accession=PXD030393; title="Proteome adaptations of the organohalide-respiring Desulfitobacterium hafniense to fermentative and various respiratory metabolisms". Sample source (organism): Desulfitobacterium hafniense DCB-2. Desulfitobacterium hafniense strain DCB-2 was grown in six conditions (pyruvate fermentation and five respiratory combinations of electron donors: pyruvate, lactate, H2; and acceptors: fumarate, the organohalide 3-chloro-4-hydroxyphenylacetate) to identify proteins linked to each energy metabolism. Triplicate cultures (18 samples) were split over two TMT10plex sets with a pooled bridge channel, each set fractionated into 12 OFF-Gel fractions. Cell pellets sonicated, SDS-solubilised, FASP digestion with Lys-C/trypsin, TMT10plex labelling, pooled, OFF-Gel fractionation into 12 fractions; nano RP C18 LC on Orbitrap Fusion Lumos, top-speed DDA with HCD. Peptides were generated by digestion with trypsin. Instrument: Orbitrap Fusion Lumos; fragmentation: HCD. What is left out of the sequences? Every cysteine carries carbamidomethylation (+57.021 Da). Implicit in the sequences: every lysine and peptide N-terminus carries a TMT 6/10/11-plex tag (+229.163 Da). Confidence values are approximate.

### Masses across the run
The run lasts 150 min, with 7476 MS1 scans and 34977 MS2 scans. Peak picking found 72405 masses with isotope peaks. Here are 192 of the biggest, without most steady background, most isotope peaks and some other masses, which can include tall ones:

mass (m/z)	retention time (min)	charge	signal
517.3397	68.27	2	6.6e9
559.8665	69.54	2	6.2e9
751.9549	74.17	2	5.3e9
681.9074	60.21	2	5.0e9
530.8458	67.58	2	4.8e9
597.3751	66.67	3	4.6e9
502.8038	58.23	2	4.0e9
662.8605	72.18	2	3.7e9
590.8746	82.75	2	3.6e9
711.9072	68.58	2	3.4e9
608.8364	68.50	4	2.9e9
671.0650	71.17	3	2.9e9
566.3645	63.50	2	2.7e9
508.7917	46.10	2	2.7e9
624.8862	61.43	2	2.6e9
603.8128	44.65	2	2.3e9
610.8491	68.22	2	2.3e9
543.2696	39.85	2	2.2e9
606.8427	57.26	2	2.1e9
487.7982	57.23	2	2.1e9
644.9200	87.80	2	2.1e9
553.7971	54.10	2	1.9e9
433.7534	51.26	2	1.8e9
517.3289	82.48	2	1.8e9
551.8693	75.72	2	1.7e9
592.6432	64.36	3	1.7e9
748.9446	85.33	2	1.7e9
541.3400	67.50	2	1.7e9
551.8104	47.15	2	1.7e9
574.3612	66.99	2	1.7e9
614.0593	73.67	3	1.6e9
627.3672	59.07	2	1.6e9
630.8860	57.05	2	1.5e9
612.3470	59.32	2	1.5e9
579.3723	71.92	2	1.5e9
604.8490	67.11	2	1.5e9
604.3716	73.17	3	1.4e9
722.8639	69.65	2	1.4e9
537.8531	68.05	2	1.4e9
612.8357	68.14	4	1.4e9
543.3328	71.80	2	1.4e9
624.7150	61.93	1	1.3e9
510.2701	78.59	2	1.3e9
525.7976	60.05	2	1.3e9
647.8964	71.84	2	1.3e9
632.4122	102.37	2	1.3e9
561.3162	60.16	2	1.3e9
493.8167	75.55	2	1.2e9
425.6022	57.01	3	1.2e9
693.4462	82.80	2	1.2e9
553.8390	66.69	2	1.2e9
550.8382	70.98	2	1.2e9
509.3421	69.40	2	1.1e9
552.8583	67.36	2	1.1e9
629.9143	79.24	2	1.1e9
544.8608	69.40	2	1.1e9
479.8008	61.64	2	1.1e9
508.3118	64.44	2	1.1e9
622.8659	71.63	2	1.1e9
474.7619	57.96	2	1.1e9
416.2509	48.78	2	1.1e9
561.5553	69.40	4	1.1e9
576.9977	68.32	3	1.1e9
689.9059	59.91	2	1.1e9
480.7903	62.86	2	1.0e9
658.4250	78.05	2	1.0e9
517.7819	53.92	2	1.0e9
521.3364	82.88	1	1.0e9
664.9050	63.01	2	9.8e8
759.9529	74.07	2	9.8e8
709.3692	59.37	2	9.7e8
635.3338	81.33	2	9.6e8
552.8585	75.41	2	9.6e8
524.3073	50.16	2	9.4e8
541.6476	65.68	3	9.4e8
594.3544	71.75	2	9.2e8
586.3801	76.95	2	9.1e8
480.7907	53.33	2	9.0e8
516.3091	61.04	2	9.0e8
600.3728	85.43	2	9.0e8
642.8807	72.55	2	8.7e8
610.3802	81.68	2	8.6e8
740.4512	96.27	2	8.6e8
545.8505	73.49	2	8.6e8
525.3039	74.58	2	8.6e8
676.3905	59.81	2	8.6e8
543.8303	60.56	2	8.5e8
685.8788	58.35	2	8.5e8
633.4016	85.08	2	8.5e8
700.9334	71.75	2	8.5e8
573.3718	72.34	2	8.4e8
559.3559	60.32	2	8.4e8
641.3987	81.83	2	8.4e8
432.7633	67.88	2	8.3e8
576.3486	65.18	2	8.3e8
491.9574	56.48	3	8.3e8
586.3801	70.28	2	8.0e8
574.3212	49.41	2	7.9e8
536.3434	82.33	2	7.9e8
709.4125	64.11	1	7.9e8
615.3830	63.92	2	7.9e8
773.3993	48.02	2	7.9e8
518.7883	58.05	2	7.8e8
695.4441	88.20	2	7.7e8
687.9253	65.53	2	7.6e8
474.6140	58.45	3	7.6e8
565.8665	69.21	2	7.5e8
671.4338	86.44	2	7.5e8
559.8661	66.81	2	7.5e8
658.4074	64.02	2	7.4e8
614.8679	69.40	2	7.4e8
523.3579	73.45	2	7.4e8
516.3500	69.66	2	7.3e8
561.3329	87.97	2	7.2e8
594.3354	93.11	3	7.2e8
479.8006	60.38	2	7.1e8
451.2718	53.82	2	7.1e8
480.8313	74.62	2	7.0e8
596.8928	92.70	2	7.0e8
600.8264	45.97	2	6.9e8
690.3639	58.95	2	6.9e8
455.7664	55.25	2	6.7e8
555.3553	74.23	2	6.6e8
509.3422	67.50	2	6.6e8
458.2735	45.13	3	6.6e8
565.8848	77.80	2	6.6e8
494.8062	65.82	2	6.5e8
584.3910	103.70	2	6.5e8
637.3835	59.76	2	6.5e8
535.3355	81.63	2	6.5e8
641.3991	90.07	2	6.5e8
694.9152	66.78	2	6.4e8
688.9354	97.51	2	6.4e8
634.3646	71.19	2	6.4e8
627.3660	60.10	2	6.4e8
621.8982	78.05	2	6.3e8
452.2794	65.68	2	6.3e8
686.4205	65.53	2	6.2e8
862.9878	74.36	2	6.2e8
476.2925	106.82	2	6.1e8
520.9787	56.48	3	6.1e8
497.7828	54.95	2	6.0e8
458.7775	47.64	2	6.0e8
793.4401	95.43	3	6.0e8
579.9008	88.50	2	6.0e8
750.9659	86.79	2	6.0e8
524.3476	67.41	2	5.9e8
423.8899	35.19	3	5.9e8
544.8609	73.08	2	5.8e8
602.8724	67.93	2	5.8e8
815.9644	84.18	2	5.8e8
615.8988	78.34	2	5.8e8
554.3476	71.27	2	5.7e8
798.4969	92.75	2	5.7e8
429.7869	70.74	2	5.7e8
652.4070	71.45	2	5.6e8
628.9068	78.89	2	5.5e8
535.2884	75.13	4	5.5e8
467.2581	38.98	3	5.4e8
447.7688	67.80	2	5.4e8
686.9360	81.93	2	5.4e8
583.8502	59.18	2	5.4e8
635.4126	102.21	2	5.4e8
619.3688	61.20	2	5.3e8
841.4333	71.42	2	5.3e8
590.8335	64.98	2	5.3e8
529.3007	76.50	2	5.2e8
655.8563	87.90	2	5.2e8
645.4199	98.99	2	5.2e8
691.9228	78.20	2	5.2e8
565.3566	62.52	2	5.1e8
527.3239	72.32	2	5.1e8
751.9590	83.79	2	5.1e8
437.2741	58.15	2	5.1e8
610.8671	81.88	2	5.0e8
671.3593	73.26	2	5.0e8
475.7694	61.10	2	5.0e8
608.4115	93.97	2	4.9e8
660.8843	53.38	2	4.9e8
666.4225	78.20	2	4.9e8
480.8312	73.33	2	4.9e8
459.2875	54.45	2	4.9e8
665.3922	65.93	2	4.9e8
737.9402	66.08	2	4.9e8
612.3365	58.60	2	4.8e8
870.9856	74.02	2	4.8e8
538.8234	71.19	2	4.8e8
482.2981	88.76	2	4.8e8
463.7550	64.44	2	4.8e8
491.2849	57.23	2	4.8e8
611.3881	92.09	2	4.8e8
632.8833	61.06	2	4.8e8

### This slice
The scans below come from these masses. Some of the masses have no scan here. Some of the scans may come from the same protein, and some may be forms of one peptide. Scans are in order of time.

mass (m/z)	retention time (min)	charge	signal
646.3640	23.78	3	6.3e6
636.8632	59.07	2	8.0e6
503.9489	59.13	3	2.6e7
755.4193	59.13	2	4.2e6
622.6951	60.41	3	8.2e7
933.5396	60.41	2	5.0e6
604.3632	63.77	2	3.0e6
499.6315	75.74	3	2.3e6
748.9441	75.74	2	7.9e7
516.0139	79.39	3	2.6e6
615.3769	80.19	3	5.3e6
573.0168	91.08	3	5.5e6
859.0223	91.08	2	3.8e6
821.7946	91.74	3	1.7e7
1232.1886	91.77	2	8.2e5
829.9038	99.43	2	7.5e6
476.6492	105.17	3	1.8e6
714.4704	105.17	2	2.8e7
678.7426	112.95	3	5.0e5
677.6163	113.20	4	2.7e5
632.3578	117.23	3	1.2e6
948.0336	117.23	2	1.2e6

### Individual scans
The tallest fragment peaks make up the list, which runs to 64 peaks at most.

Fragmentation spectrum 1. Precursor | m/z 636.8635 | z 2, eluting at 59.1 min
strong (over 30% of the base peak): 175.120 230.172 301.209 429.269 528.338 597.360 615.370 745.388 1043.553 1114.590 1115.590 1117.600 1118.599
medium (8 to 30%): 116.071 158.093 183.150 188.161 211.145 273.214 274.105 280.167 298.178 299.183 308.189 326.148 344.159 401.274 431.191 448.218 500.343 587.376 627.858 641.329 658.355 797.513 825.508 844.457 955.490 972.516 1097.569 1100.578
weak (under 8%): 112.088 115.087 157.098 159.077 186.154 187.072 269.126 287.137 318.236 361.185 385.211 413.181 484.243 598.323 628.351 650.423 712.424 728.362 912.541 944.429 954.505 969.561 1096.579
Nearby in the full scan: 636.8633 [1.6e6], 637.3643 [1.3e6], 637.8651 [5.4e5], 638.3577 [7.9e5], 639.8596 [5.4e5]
First choice: AQVSPISGER
Confidence: 99%
Annotated peaks: 112.088 (immonium R-NH3), 158.093 (y1-NH3+), 159.077 (int GE-CO), 175.120 (y1+), 183.150 (int PI-CO), 187.072 (int GE), 211.145 (int PI), 230.172 (whole tag), 273.214 (a1+), 274.105 (int SGE), 280.167 (int SPI-H2O), 287.137 (y2-NH3+), 298.178 (int SPI), 301.209 (b1+), 344.159 (y3-NH3+), 361.185 (y3+), 385.211 (int SPIS), 401.274 (a2+), 429.269 (b2+), 431.191 (y4-NH3+), 448.218 (y4+), 484.243 (int PISGE), 500.343 (a3+), 528.338 (b3+), 587.376 (a4+), 597.360 (b4-H2O+), 615.370 (b4+), 627.858 (precursor-H2O++), 628.351 (precursor-NH3++), 641.329 (y6-NH3+), 658.355 (y6+), 712.424 (b5+), 728.362 (y7-NH3+), 745.388 (y7+), 797.513 (a6+), 825.508 (b6+), 844.457 (y8+), 912.541 (b7+), 954.505 (y9-H2O+), 955.490 (y9-NH3+), 969.561 (b8+), 972.516 (y9+)

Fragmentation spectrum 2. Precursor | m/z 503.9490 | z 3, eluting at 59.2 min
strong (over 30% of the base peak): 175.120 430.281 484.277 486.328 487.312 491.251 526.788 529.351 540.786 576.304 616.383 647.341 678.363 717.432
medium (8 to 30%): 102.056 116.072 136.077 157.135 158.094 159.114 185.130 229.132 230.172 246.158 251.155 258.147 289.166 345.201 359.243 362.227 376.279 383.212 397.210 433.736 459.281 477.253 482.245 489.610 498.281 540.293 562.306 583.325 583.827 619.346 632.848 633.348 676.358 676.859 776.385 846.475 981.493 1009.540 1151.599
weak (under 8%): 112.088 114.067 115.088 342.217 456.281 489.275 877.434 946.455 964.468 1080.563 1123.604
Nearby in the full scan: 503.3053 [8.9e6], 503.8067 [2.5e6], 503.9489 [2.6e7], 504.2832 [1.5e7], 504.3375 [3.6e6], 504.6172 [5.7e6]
First choice: DRYETSVAIAR
Confidence: 99%
Annotated peaks: 102.056 (immonium E), 112.088 (immonium R-NH3), 136.077 (immonium Y), 157.135 (int AI-CO), 158.094 (y1-NH3+), 175.120 (y1+), 185.130 (int AI), 229.132 (y2-NH3+), 230.172 (whole tag), 246.158 (y2+), 251.155 (b2++), 258.147 (int SVA), 342.217 (y3-NH3+), 345.201 (b1+), 359.243 (y3+), 397.210 (b4++), 430.281 (y4+), 482.245 (b6-H2O++), 484.277 (b2-NH3+), 491.251 (b6++), 529.351 (y5+), 540.786 (b7++), 576.304 (b8++), 583.325 (y10++), 583.827 (y10++ 13C), 616.383 (y6+), 632.848 (b9++), 633.348 (b9++ 13C), 647.341 (b3-NH3+), 717.432 (y7+), 776.385 (b4-NH3+), 846.475 (y8+), 877.434 (b5-NH3+), 964.468 (b6-NH3+), 981.493 (b6+), 1009.540 (y9+), 1080.563 (b7+), 1123.604 (a8+), 1151.599 (b8+)

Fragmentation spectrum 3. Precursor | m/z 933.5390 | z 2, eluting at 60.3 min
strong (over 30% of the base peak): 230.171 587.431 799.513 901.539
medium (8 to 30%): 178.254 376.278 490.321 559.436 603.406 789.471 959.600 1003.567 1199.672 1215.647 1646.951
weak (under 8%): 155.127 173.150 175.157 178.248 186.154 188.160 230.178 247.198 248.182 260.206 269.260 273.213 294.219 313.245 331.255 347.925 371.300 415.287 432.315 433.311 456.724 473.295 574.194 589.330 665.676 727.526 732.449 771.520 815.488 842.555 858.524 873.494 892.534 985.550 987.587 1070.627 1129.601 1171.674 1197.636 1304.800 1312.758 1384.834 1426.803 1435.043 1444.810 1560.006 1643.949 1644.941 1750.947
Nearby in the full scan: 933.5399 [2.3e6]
First choice: KPDSTM[Oxidation]EINK
Confidence: 99%
Annotated peaks: 230.171 (whole tag), 376.278 (y1+), 473.295 (y2-NH3+), 490.321 (y2+), 559.436 (a1+), 587.431 (b1+), 603.406 (y3+), 732.449 (y4+), 771.520 (a3+), 799.513 (b3+), 815.488 (y5-CH4SO+), 901.539 (precursor-CH4SO++), 959.600 (a5+), 987.587 (b5+), 1003.567 (y7-CH4SO+), 1070.627 (b6-CH4SO+), 1199.672 (b7-CH4SO+), 1215.647 (y9-CH4SO+), 1312.758 (b8-CH4SO+), 1426.803 (b9-CH4SO+)

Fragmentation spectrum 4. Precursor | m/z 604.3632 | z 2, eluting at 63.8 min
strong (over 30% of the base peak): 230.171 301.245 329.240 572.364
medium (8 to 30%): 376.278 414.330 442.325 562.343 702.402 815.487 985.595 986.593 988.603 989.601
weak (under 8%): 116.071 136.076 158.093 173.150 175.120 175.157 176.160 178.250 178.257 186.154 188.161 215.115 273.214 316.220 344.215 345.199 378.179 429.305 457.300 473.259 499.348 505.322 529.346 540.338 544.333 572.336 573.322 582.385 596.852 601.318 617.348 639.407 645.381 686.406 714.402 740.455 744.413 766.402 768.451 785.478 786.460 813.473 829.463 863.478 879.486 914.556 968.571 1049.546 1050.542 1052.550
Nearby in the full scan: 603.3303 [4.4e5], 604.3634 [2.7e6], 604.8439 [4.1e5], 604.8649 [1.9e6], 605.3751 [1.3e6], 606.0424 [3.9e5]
First choice: VIGM[Oxidation]GEK
Confidence: 99%
Annotated peaks: 230.171 (whole tag), 301.245 (a1+), 329.240 (b1+), 376.278 (y1+), 414.330 (a2+), 442.325 (b2+), 499.348 (b3+), 505.322 (y2+), 544.333 (y3-H2O+), 562.343 (y3+), 572.364 (precursor-CH4SO++), 582.385 (b4-CH4SO+), 639.407 (b5-CH4SO+), 645.381 (y4-CH4SO+), 702.402 (y5-CH4SO+), 766.402 (y5+), 768.451 (b6-CH4SO+), 815.487 (y6-CH4SO+), 879.486 (y6+)

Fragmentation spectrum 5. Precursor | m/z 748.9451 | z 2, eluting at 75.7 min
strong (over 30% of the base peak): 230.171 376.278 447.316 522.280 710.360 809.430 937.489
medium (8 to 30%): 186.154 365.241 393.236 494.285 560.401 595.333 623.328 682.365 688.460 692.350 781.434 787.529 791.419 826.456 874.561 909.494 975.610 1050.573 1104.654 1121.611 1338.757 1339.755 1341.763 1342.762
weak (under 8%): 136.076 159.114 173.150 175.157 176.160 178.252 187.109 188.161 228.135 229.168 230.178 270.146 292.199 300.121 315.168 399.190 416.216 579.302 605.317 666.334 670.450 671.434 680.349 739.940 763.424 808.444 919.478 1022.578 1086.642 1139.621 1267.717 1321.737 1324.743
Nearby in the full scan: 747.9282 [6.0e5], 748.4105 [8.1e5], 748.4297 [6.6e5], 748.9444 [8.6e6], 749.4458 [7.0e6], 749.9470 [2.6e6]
First choice: YETSVQIAK
Confidence: 99%
Annotated peaks: 136.076 (immonium Y), 159.114 (int SV-CO), 187.109 (int SV), 228.135 (int VQ), 230.171 (whole tag), 315.168 (int SVQ), 365.241 (a1+), 376.278 (y1+), 393.236 (b1+), 416.216 (int TSVQ), 447.316 (y2+), 494.285 (a2+), 522.280 (b2+), 560.401 (y3+), 595.333 (a3+), 605.317 (b3-H2O+), 623.328 (b3+), 670.450 (y4-H2O+), 671.434 (y4-NH3+), 682.365 (a4+), 688.460 (y4+), 692.350 (b4-H2O+), 710.360 (b4+), 739.940 (precursor-H2O++), 781.434 (a5+), 787.529 (y5+), 791.419 (b5-H2O+), 809.430 (b5+), 874.561 (y6+), 909.494 (a6+), 919.478 (b6-H2O+), 937.489 (b6+), 975.610 (y7+), 1022.578 (a7+), 1050.573 (b7+), 1086.642 (y8-H2O+), 1104.654 (y8+), 1121.611 (b8+)

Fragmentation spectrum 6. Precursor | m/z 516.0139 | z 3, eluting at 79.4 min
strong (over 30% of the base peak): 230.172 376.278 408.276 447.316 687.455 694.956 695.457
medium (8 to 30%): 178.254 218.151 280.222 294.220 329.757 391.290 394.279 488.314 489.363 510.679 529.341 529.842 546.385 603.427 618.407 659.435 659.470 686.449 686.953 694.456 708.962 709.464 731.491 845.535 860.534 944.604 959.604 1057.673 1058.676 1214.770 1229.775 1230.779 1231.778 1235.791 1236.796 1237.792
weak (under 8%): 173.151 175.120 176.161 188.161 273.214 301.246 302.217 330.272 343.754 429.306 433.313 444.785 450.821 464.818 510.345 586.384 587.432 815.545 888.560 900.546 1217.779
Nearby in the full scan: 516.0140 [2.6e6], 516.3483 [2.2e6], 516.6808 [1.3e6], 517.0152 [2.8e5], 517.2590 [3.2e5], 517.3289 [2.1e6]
First choice: KVELEIK
Confidence: 99%
Annotated peaks: 230.172 (whole tag), 294.220 (b1++), 343.754 (b2++), 376.278 (y1+), 408.276 (b3++), 464.818 (b4++), 489.363 (y2+), 529.341 (b5++), 529.842 (b5++ 13C), 587.432 (b1+), 618.407 (y3+), 731.491 (y4+), 815.545 (b3+), 860.534 (y5+), 959.604 (y6+), 1057.673 (b5+), 1058.676 (b5+ 13C)

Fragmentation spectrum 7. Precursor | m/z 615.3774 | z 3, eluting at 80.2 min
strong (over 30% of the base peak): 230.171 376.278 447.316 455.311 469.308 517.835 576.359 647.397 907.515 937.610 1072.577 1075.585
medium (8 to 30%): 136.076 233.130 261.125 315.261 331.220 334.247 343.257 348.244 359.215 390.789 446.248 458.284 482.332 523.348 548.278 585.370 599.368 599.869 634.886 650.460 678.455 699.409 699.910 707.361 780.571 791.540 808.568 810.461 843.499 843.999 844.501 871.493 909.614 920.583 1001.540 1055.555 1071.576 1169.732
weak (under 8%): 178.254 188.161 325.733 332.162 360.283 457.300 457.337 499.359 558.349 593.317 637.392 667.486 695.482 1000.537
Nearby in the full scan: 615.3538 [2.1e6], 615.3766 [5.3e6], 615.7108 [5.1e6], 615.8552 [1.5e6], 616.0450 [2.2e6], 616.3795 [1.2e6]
First choice: IRPVIEPYAEAK
Confidence: 99%
Annotated peaks: 136.076 (immonium Y), 230.171 (whole tag), 233.130 (int PY-CO), 261.125 (int PY), 315.261 (a1+), 332.162 (int PYA), 343.257 (b1+), 348.244 (b4++), 376.278 (y1+), 447.316 (y2+), 469.308 (b6++), 482.332 (b2-NH3+), 499.359 (b2+), 517.835 (b7++), 558.349 (y3-H2O+), 576.359 (y3+), 599.368 (b8++), 599.869 (b8++ 13C), 634.886 (b9++), 647.397 (y4+), 667.486 (a4+), 678.455 (b4-NH3+), 695.482 (b4+), 699.409 (b10++), 699.910 (b10++ 13C), 780.571 (a5+), 791.540 (b5-NH3+), 808.568 (b5+), 810.461 (y5+), 907.515 (y6+), 909.614 (a6+), 920.583 (b6-NH3+), 937.610 (b6+)

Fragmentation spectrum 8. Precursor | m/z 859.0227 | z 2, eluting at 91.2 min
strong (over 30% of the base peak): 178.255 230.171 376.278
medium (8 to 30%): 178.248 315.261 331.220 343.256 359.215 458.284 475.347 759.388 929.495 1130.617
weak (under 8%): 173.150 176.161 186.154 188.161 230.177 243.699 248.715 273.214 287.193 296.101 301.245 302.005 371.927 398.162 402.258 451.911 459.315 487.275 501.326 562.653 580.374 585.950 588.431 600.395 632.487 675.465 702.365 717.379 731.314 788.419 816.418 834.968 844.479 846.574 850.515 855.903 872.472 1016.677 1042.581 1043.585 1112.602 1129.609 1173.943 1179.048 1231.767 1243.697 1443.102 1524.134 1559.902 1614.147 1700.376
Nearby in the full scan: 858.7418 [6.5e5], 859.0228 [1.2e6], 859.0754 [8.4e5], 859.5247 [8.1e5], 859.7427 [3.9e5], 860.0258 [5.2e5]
First choice: EQGGTGLGLSIVK
Confidence: 99%
Annotated peaks: 230.171 (whole tag), 331.220 (a1+), 359.215 (b1+), 376.278 (y1+), 475.347 (y2+), 487.275 (b2+), 588.431 (y3+), 675.465 (y4+), 702.365 (b5+), 759.388 (b6+), 844.479 (a7+), 850.515 (precursor-NH3++), 872.472 (b7+), 929.495 (b8+), 1042.581 (b9+), 1043.585 (b9+ 13C), 1129.609 (b10+)

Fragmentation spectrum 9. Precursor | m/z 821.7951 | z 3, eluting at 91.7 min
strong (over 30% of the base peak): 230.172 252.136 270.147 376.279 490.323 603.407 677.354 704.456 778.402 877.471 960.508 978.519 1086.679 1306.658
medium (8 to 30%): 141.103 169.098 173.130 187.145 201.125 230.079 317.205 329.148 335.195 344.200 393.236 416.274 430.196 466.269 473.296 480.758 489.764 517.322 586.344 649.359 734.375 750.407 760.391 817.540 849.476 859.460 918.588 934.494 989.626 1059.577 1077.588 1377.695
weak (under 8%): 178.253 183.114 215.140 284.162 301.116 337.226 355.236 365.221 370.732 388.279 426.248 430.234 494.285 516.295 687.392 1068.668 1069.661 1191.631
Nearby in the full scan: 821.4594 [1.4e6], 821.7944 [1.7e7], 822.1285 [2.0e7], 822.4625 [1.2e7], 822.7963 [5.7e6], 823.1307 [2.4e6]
First choice: SVTCTVTVNDAPATITLNK
Confidence: 99%
Annotated peaks: 141.103 (int AP-CO), 169.098 (int AP), 173.130 (int VT-CO), 183.114 (int VT-H2O), 187.145 (int TI-CO), 201.125 (int VT), 215.140 (int TI), 230.079 (int ND), 230.172 (whole tag), 252.136 (int PAT-H2O), 270.147 (int PAT), 301.116 (int NDA), 317.205 (b1+), 329.148 (int VND), 376.279 (y1+), 388.279 (a2+), 416.274 (b2+), 430.196 (int TVND), 473.296 (y2-NH3+), 490.323 (y2+), 517.322 (b3+), 603.407 (y3+), 649.359 (a4+), 677.354 (b4+), 704.456 (y4+), 750.407 (a5+), 760.391 (b5-H2O+), 778.402 (b5+), 817.540 (y5+), 849.476 (a6+), 859.460 (b6-H2O+), 877.471 (b6+), 918.588 (y6+), 960.508 (b7-H2O+), 978.519 (b7+), 989.626 (y7+), 1059.577 (b8-H2O+), 1068.668 (y8-H2O+), 1069.661 (y8-NH3+), 1077.588 (b8+), 1086.679 (y8+), 1191.631 (b9+), 1306.658 (b10+), 1377.695 (b11+)

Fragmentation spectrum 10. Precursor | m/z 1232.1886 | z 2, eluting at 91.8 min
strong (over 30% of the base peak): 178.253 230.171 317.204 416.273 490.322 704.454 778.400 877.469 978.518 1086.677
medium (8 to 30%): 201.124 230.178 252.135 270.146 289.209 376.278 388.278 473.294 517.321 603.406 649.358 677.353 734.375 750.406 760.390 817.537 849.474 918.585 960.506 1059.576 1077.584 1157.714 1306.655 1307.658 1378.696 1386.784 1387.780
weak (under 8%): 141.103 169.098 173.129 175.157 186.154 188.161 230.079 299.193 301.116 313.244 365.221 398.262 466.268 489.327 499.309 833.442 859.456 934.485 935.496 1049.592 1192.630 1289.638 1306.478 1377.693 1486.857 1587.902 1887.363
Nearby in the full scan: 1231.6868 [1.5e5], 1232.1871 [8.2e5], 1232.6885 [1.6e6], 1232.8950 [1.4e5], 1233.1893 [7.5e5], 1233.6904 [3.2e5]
The same neutral mass as scan 9, at another charge and at about the same time. The peaks in common include that scan's b11+, y1+, y2+, y3+, y4+, y5+, y6+ and y8+.
First choice: SVTCTVTVNDAPATITLNK
Confidence: 99%
Annotated peaks: 141.103 (int AP-CO), 169.098 (int AP), 173.129 (int VT-CO), 201.124 (int VT), 230.079 (int ND), 230.171 (whole tag), 252.135 (int PAT-H2O), 270.146 (int PAT), 289.209 (a1+), 301.116 (int NDA), 317.204 (b1+), 376.278 (y1+), 388.278 (a2+), 398.262 (b2-H2O+), 416.273 (b2+), 473.294 (y2-NH3+), 489.327 (a3+), 490.322 (y2+), 499.309 (b3-H2O+), 517.321 (b3+), 603.406 (y3+), 649.358 (a4+), 677.353 (b4+), 704.454 (y4+), 750.406 (a5+), 760.390 (b5-H2O+), 778.400 (b5+), 817.537 (y5+), 849.474 (a6+), 859.456 (b6-H2O+), 877.469 (b6+), 918.585 (y6+), 960.506 (b7-H2O+), 978.518 (b7+), 1049.592 (a8+), 1059.576 (b8-H2O+), 1077.584 (b8+), 1086.677 (y8+), 1157.714 (y9+), 1289.638 (b10-NH3+), 1306.655 (b10+), 1307.658 (b10+ 13C), 1377.693 (b11+), 1378.696 (b11+ 13C), 1386.784 (y11+), 1387.780 (y11+ 13C)

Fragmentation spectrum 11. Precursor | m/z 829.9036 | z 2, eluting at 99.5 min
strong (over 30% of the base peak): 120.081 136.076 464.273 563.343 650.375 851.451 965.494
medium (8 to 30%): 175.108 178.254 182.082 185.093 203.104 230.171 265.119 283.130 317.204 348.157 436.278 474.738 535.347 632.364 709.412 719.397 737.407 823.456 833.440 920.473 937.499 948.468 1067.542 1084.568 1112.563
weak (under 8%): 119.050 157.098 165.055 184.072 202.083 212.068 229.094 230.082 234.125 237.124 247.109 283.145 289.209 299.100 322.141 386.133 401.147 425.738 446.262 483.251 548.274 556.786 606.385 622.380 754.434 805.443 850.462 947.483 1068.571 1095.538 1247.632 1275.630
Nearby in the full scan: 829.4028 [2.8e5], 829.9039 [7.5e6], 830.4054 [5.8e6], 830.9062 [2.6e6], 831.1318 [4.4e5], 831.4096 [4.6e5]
First choice: SFVSSNNFYTTY
Confidence: 99%
Annotated peaks: 120.081 (immonium F), 136.076 (immonium Y), 175.108 (int TT-CO), 182.082 (y1+), 184.072 (int SN-H2O), 185.093 (int TT-H2O), 202.083 (int SN), 203.104 (int TT), 229.094 (int NN), 230.171 (whole tag), 265.119 (y2-H2O+), 283.130 (y2+), 289.209 (a1+), 317.204 (b1+), 436.278 (a2+), 446.262 (b2-H2O+), 464.273 (b2+), 535.347 (a3+), 563.343 (b3+), 622.380 (a4+), 632.364 (b4-H2O+), 650.375 (b4+), 709.412 (a5+), 719.397 (b5-H2O+), 737.407 (b5+), 823.456 (a6+), 833.440 (b6-H2O+), 851.451 (b6+), 937.499 (a7+), 947.483 (b7-H2O+), 948.468 (b7-NH3+), 965.494 (b7+), 1084.568 (a8+), 1095.538 (b8-NH3+), 1112.563 (b8+), 1247.632 (a9+), 1275.630 (b9+)

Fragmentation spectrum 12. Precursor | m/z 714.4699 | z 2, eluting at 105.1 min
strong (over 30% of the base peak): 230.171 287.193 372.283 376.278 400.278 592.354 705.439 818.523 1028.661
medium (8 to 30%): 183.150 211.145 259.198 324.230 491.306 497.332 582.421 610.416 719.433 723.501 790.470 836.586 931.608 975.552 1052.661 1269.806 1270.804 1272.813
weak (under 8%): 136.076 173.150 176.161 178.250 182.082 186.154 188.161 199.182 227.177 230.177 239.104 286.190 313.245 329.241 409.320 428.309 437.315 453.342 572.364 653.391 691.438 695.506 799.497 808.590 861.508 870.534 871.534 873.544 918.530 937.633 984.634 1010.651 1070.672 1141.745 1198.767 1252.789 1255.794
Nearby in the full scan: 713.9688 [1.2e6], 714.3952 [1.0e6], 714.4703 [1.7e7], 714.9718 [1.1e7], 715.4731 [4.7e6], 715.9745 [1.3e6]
First choice: GIPILLTDK
Confidence: 99%
Annotated peaks: 183.150 (int IP-CO), 199.182 (int IL-CO), 211.145 (int IP), 227.177 (int IL), 230.171 (whole tag), 259.198 (a1+), 287.193 (b1+), 324.230 (int IPI), 372.283 (a2+), 376.278 (y1+), 400.278 (b2+), 437.315 (int IPIL), 491.306 (y2+), 497.332 (b3+), 582.421 (a4+), 592.354 (y3+), 610.416 (b4+), 653.391 (int PILLTD), 695.506 (a5+), 705.439 (y4+), 723.501 (b5+), 808.590 (a6+), 818.523 (y5+), 836.586 (b6+), 931.608 (y6+), 937.633 (b7+), 1010.651 (y7-H2O+), 1028.661 (y7+), 1052.661 (b8+), 1141.745 (y8+)

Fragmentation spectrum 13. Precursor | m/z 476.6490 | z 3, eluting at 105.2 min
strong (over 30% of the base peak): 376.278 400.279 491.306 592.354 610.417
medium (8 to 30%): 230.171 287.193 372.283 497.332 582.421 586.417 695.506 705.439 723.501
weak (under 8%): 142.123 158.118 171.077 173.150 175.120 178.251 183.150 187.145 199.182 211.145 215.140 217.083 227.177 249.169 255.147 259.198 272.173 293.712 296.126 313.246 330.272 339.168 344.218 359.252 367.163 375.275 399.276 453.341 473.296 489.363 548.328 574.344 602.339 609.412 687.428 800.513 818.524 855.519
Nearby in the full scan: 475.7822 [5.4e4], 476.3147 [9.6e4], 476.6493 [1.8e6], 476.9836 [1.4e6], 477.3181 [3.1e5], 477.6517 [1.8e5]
The same neutral mass as scan 12, at another charge and at about the same time. Shared peaks include that scan's b3+, b4+, b5+, y1+, y2+, y3+, y4+ and y5+.
First choice: GIPILLTDK
Confidence: 99%
Annotated peaks: 183.150 (int IP-CO), 187.145 (int LT-CO), 199.182 (int IL-CO), 211.145 (int IP), 215.140 (int LT), 217.083 (int TD), 227.177 (int IL), 230.171 (whole tag), 259.198 (a1+), 287.193 (b1+), 344.218 (y4-H2O++), 359.252 (y1-NH3+), 372.283 (a2+), 376.278 (y1+), 400.279 (b2+), 473.296 (y2-H2O+), 491.306 (y2+), 497.332 (b3+), 574.344 (y3-H2O+), 582.421 (a4+), 592.354 (y3+), 610.417 (b4+), 687.428 (y4-H2O+), 695.506 (a5+), 705.439 (y4+), 723.501 (b5+), 800.513 (y5-H2O+), 818.524 (y5+)

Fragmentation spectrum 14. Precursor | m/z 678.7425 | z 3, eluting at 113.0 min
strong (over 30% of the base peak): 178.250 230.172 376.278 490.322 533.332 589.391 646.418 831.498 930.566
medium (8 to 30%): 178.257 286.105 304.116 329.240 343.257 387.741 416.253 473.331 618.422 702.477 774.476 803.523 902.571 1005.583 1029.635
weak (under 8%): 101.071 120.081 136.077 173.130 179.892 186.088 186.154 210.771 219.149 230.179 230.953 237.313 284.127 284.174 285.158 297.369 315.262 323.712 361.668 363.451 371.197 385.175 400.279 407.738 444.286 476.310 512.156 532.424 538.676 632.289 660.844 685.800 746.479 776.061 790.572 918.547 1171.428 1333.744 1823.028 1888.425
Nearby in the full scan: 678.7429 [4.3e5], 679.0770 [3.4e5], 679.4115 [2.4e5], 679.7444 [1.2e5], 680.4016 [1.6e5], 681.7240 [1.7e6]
First choice: VFGLQGVVSDTLVNK
Confidence: 99%
Annotated peaks: 101.071 (immonium Q), 120.081 (immonium F), 186.088 (int QG), 230.172 (whole tag), 285.158 (int QGV), 286.105 (int SDT-H2O), 304.116 (int SDT), 329.240 (b1+), 376.278 (y1+), 476.310 (b2+), 490.322 (y2+), 533.332 (b3+), 589.391 (y3+), 618.422 (a4+), 646.418 (b4+), 702.477 (y4+), 746.479 (a5+), 774.476 (b5+), 803.523 (y5+), 831.498 (b6+), 902.571 (a7+), 918.547 (y6+), 930.566 (b7+), 1005.583 (y7+), 1029.635 (b8+)

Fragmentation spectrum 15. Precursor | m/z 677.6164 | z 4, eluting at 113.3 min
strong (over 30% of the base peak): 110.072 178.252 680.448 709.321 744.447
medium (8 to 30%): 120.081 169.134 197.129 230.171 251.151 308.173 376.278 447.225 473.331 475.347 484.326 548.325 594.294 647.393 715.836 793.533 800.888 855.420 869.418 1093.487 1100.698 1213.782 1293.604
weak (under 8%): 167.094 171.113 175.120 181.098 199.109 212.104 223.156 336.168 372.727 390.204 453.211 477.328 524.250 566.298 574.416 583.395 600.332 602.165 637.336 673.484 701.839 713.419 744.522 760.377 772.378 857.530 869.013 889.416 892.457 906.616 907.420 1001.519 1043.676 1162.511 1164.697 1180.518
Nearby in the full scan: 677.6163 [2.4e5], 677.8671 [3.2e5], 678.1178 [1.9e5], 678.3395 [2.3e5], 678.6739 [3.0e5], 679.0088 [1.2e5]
First choice: unassigned

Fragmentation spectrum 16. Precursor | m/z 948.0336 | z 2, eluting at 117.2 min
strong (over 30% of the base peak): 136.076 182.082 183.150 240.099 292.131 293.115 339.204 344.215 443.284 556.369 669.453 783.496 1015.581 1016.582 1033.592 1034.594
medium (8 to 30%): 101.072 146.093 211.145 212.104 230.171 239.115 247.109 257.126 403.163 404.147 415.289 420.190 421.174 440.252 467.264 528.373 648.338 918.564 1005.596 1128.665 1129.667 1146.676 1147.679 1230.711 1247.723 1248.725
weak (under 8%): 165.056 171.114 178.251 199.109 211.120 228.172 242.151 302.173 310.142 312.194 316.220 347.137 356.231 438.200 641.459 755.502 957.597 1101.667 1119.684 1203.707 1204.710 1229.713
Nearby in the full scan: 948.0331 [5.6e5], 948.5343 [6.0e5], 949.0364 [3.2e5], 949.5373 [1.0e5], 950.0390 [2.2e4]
First choice: NVLLNYSITPIQQY
Confidence: 99%
Annotated peaks: 101.072 (immonium Q), 136.076 (immonium Y), 171.114 (int TP-CO), 182.082 (y1+), 183.150 (int PI-CO), 199.109 (int TP), 211.145 (int PI), 230.171 (whole tag), 242.151 (int IQ), 257.126 (int QQ), 292.131 (y2-H2O+), 293.115 (y2-NH3+), 302.173 (int SIT), 310.142 (y2+), 312.194 (int ITP), 316.220 (a1+), 339.204 (int PIQ), 344.215 (b1+), 415.289 (a2+), 420.190 (y3-H2O+), 421.174 (y3-NH3+), 438.200 (y3+), 440.252 (int TPIQ), 443.284 (b2+), 467.264 (int PIQQ), 528.373 (a3+), 556.369 (b3+), 641.459 (a4+), 648.338 (y5+), 669.453 (b4+), 755.502 (a5+), 783.496 (b5+), 1005.596 (a7+), 1015.581 (b7-H2O+), 1016.582 (b7-H2O+ 13C), 1033.592 (b7+), 1034.594 (b7+ 13C), 1128.665 (b8-H2O+), 1146.676 (b8+), 1147.679 (b8+ 13C), 1229.713 (b9-H2O+), 1247.723 (b9+)

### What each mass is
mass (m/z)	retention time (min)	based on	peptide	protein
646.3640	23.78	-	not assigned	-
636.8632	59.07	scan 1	AQVSPISGER	histidine kinase (B8FT43)
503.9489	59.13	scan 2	DRYETSVAIAR	Ig domain protein group 2 domain protein (B8FWI0)
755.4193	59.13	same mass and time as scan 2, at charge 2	DRYETSVAIAR	Ig domain protein group 2 domain protein (B8FWI0)
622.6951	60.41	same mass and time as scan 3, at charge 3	KPDSTM[Oxidation]EINK	Ig domain protein group 2 domain protein (B8FWI0)
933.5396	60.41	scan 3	KPDSTM[Oxidation]EINK	Ig domain protein group 2 domain protein (B8FWI0)
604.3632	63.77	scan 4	VIGM[Oxidation]GEK	HTH OST-type domain-containing protein (B8FW66)
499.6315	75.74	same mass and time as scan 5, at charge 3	YETSVQIAK	Ig domain protein group 2 domain protein (B8FWI0)
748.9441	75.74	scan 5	YETSVQIAK	Ig domain protein group 2 domain protein (B8FWI0)
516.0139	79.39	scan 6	KVELEIK	histidine kinase (B8FT43)
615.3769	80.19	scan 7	IRPVIEPYAEAK	histidine kinase (B8FT43)
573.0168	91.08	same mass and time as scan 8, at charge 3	EQGGTGLGLSIVK	histidine kinase (B8FT43)
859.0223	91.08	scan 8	EQGGTGLGLSIVK	histidine kinase (B8FT43)
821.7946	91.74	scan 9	SVTCTVTVNDAPATITLNK	Ig domain protein group 2 domain protein (B8FWI0)
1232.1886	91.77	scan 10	SVTCTVTVNDAPATITLNK	Ig domain protein group 2 domain protein (B8FWI0)
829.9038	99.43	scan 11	SFVSSNNFYTTY	Ig domain protein group 2 domain protein (B8FWI0)
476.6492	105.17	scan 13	GIPILLTDK	Ig domain protein group 2 domain protein (B8FWI0)
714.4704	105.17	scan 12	GIPILLTDK	Ig domain protein group 2 domain protein (B8FWI0)
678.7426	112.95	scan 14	VFGLQGVVSDTLVNK	Ig domain protein group 2 domain protein (B8FWI0)
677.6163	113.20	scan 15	not assigned	-
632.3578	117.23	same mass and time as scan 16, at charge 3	NVLLNYSITPIQQY	HTH OST-type domain-containing protein (B8FW66)
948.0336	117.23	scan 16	NVLLNYSITPIQQY	HTH OST-type domain-containing protein (B8FW66)

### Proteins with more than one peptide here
- Scans 1, 6, 7 and 8: 4 peptides of histidine kinase (Dhaf_4049, B8FT43). These scans cover residues 198-207, 314-332 and 411-423 of its 468 residues.
- Scans 2, 3, 5, 9, 10, 11, 12, 13 and 14: 7 peptides of Ig domain protein group 2 domain protein (Dhaf_4476, B8FWI0). These scans cover residues 112-121, 181-199, 286-294, 383-393, 424-432, 441-452 and 552-566 of its 570 residues.
- Scans 4 and 16: 2 peptides of HTH OST-type domain-containing protein (Dhaf_2652, B8FW66). These scans cover residues 53-66 and 118-124 of its 253 residues.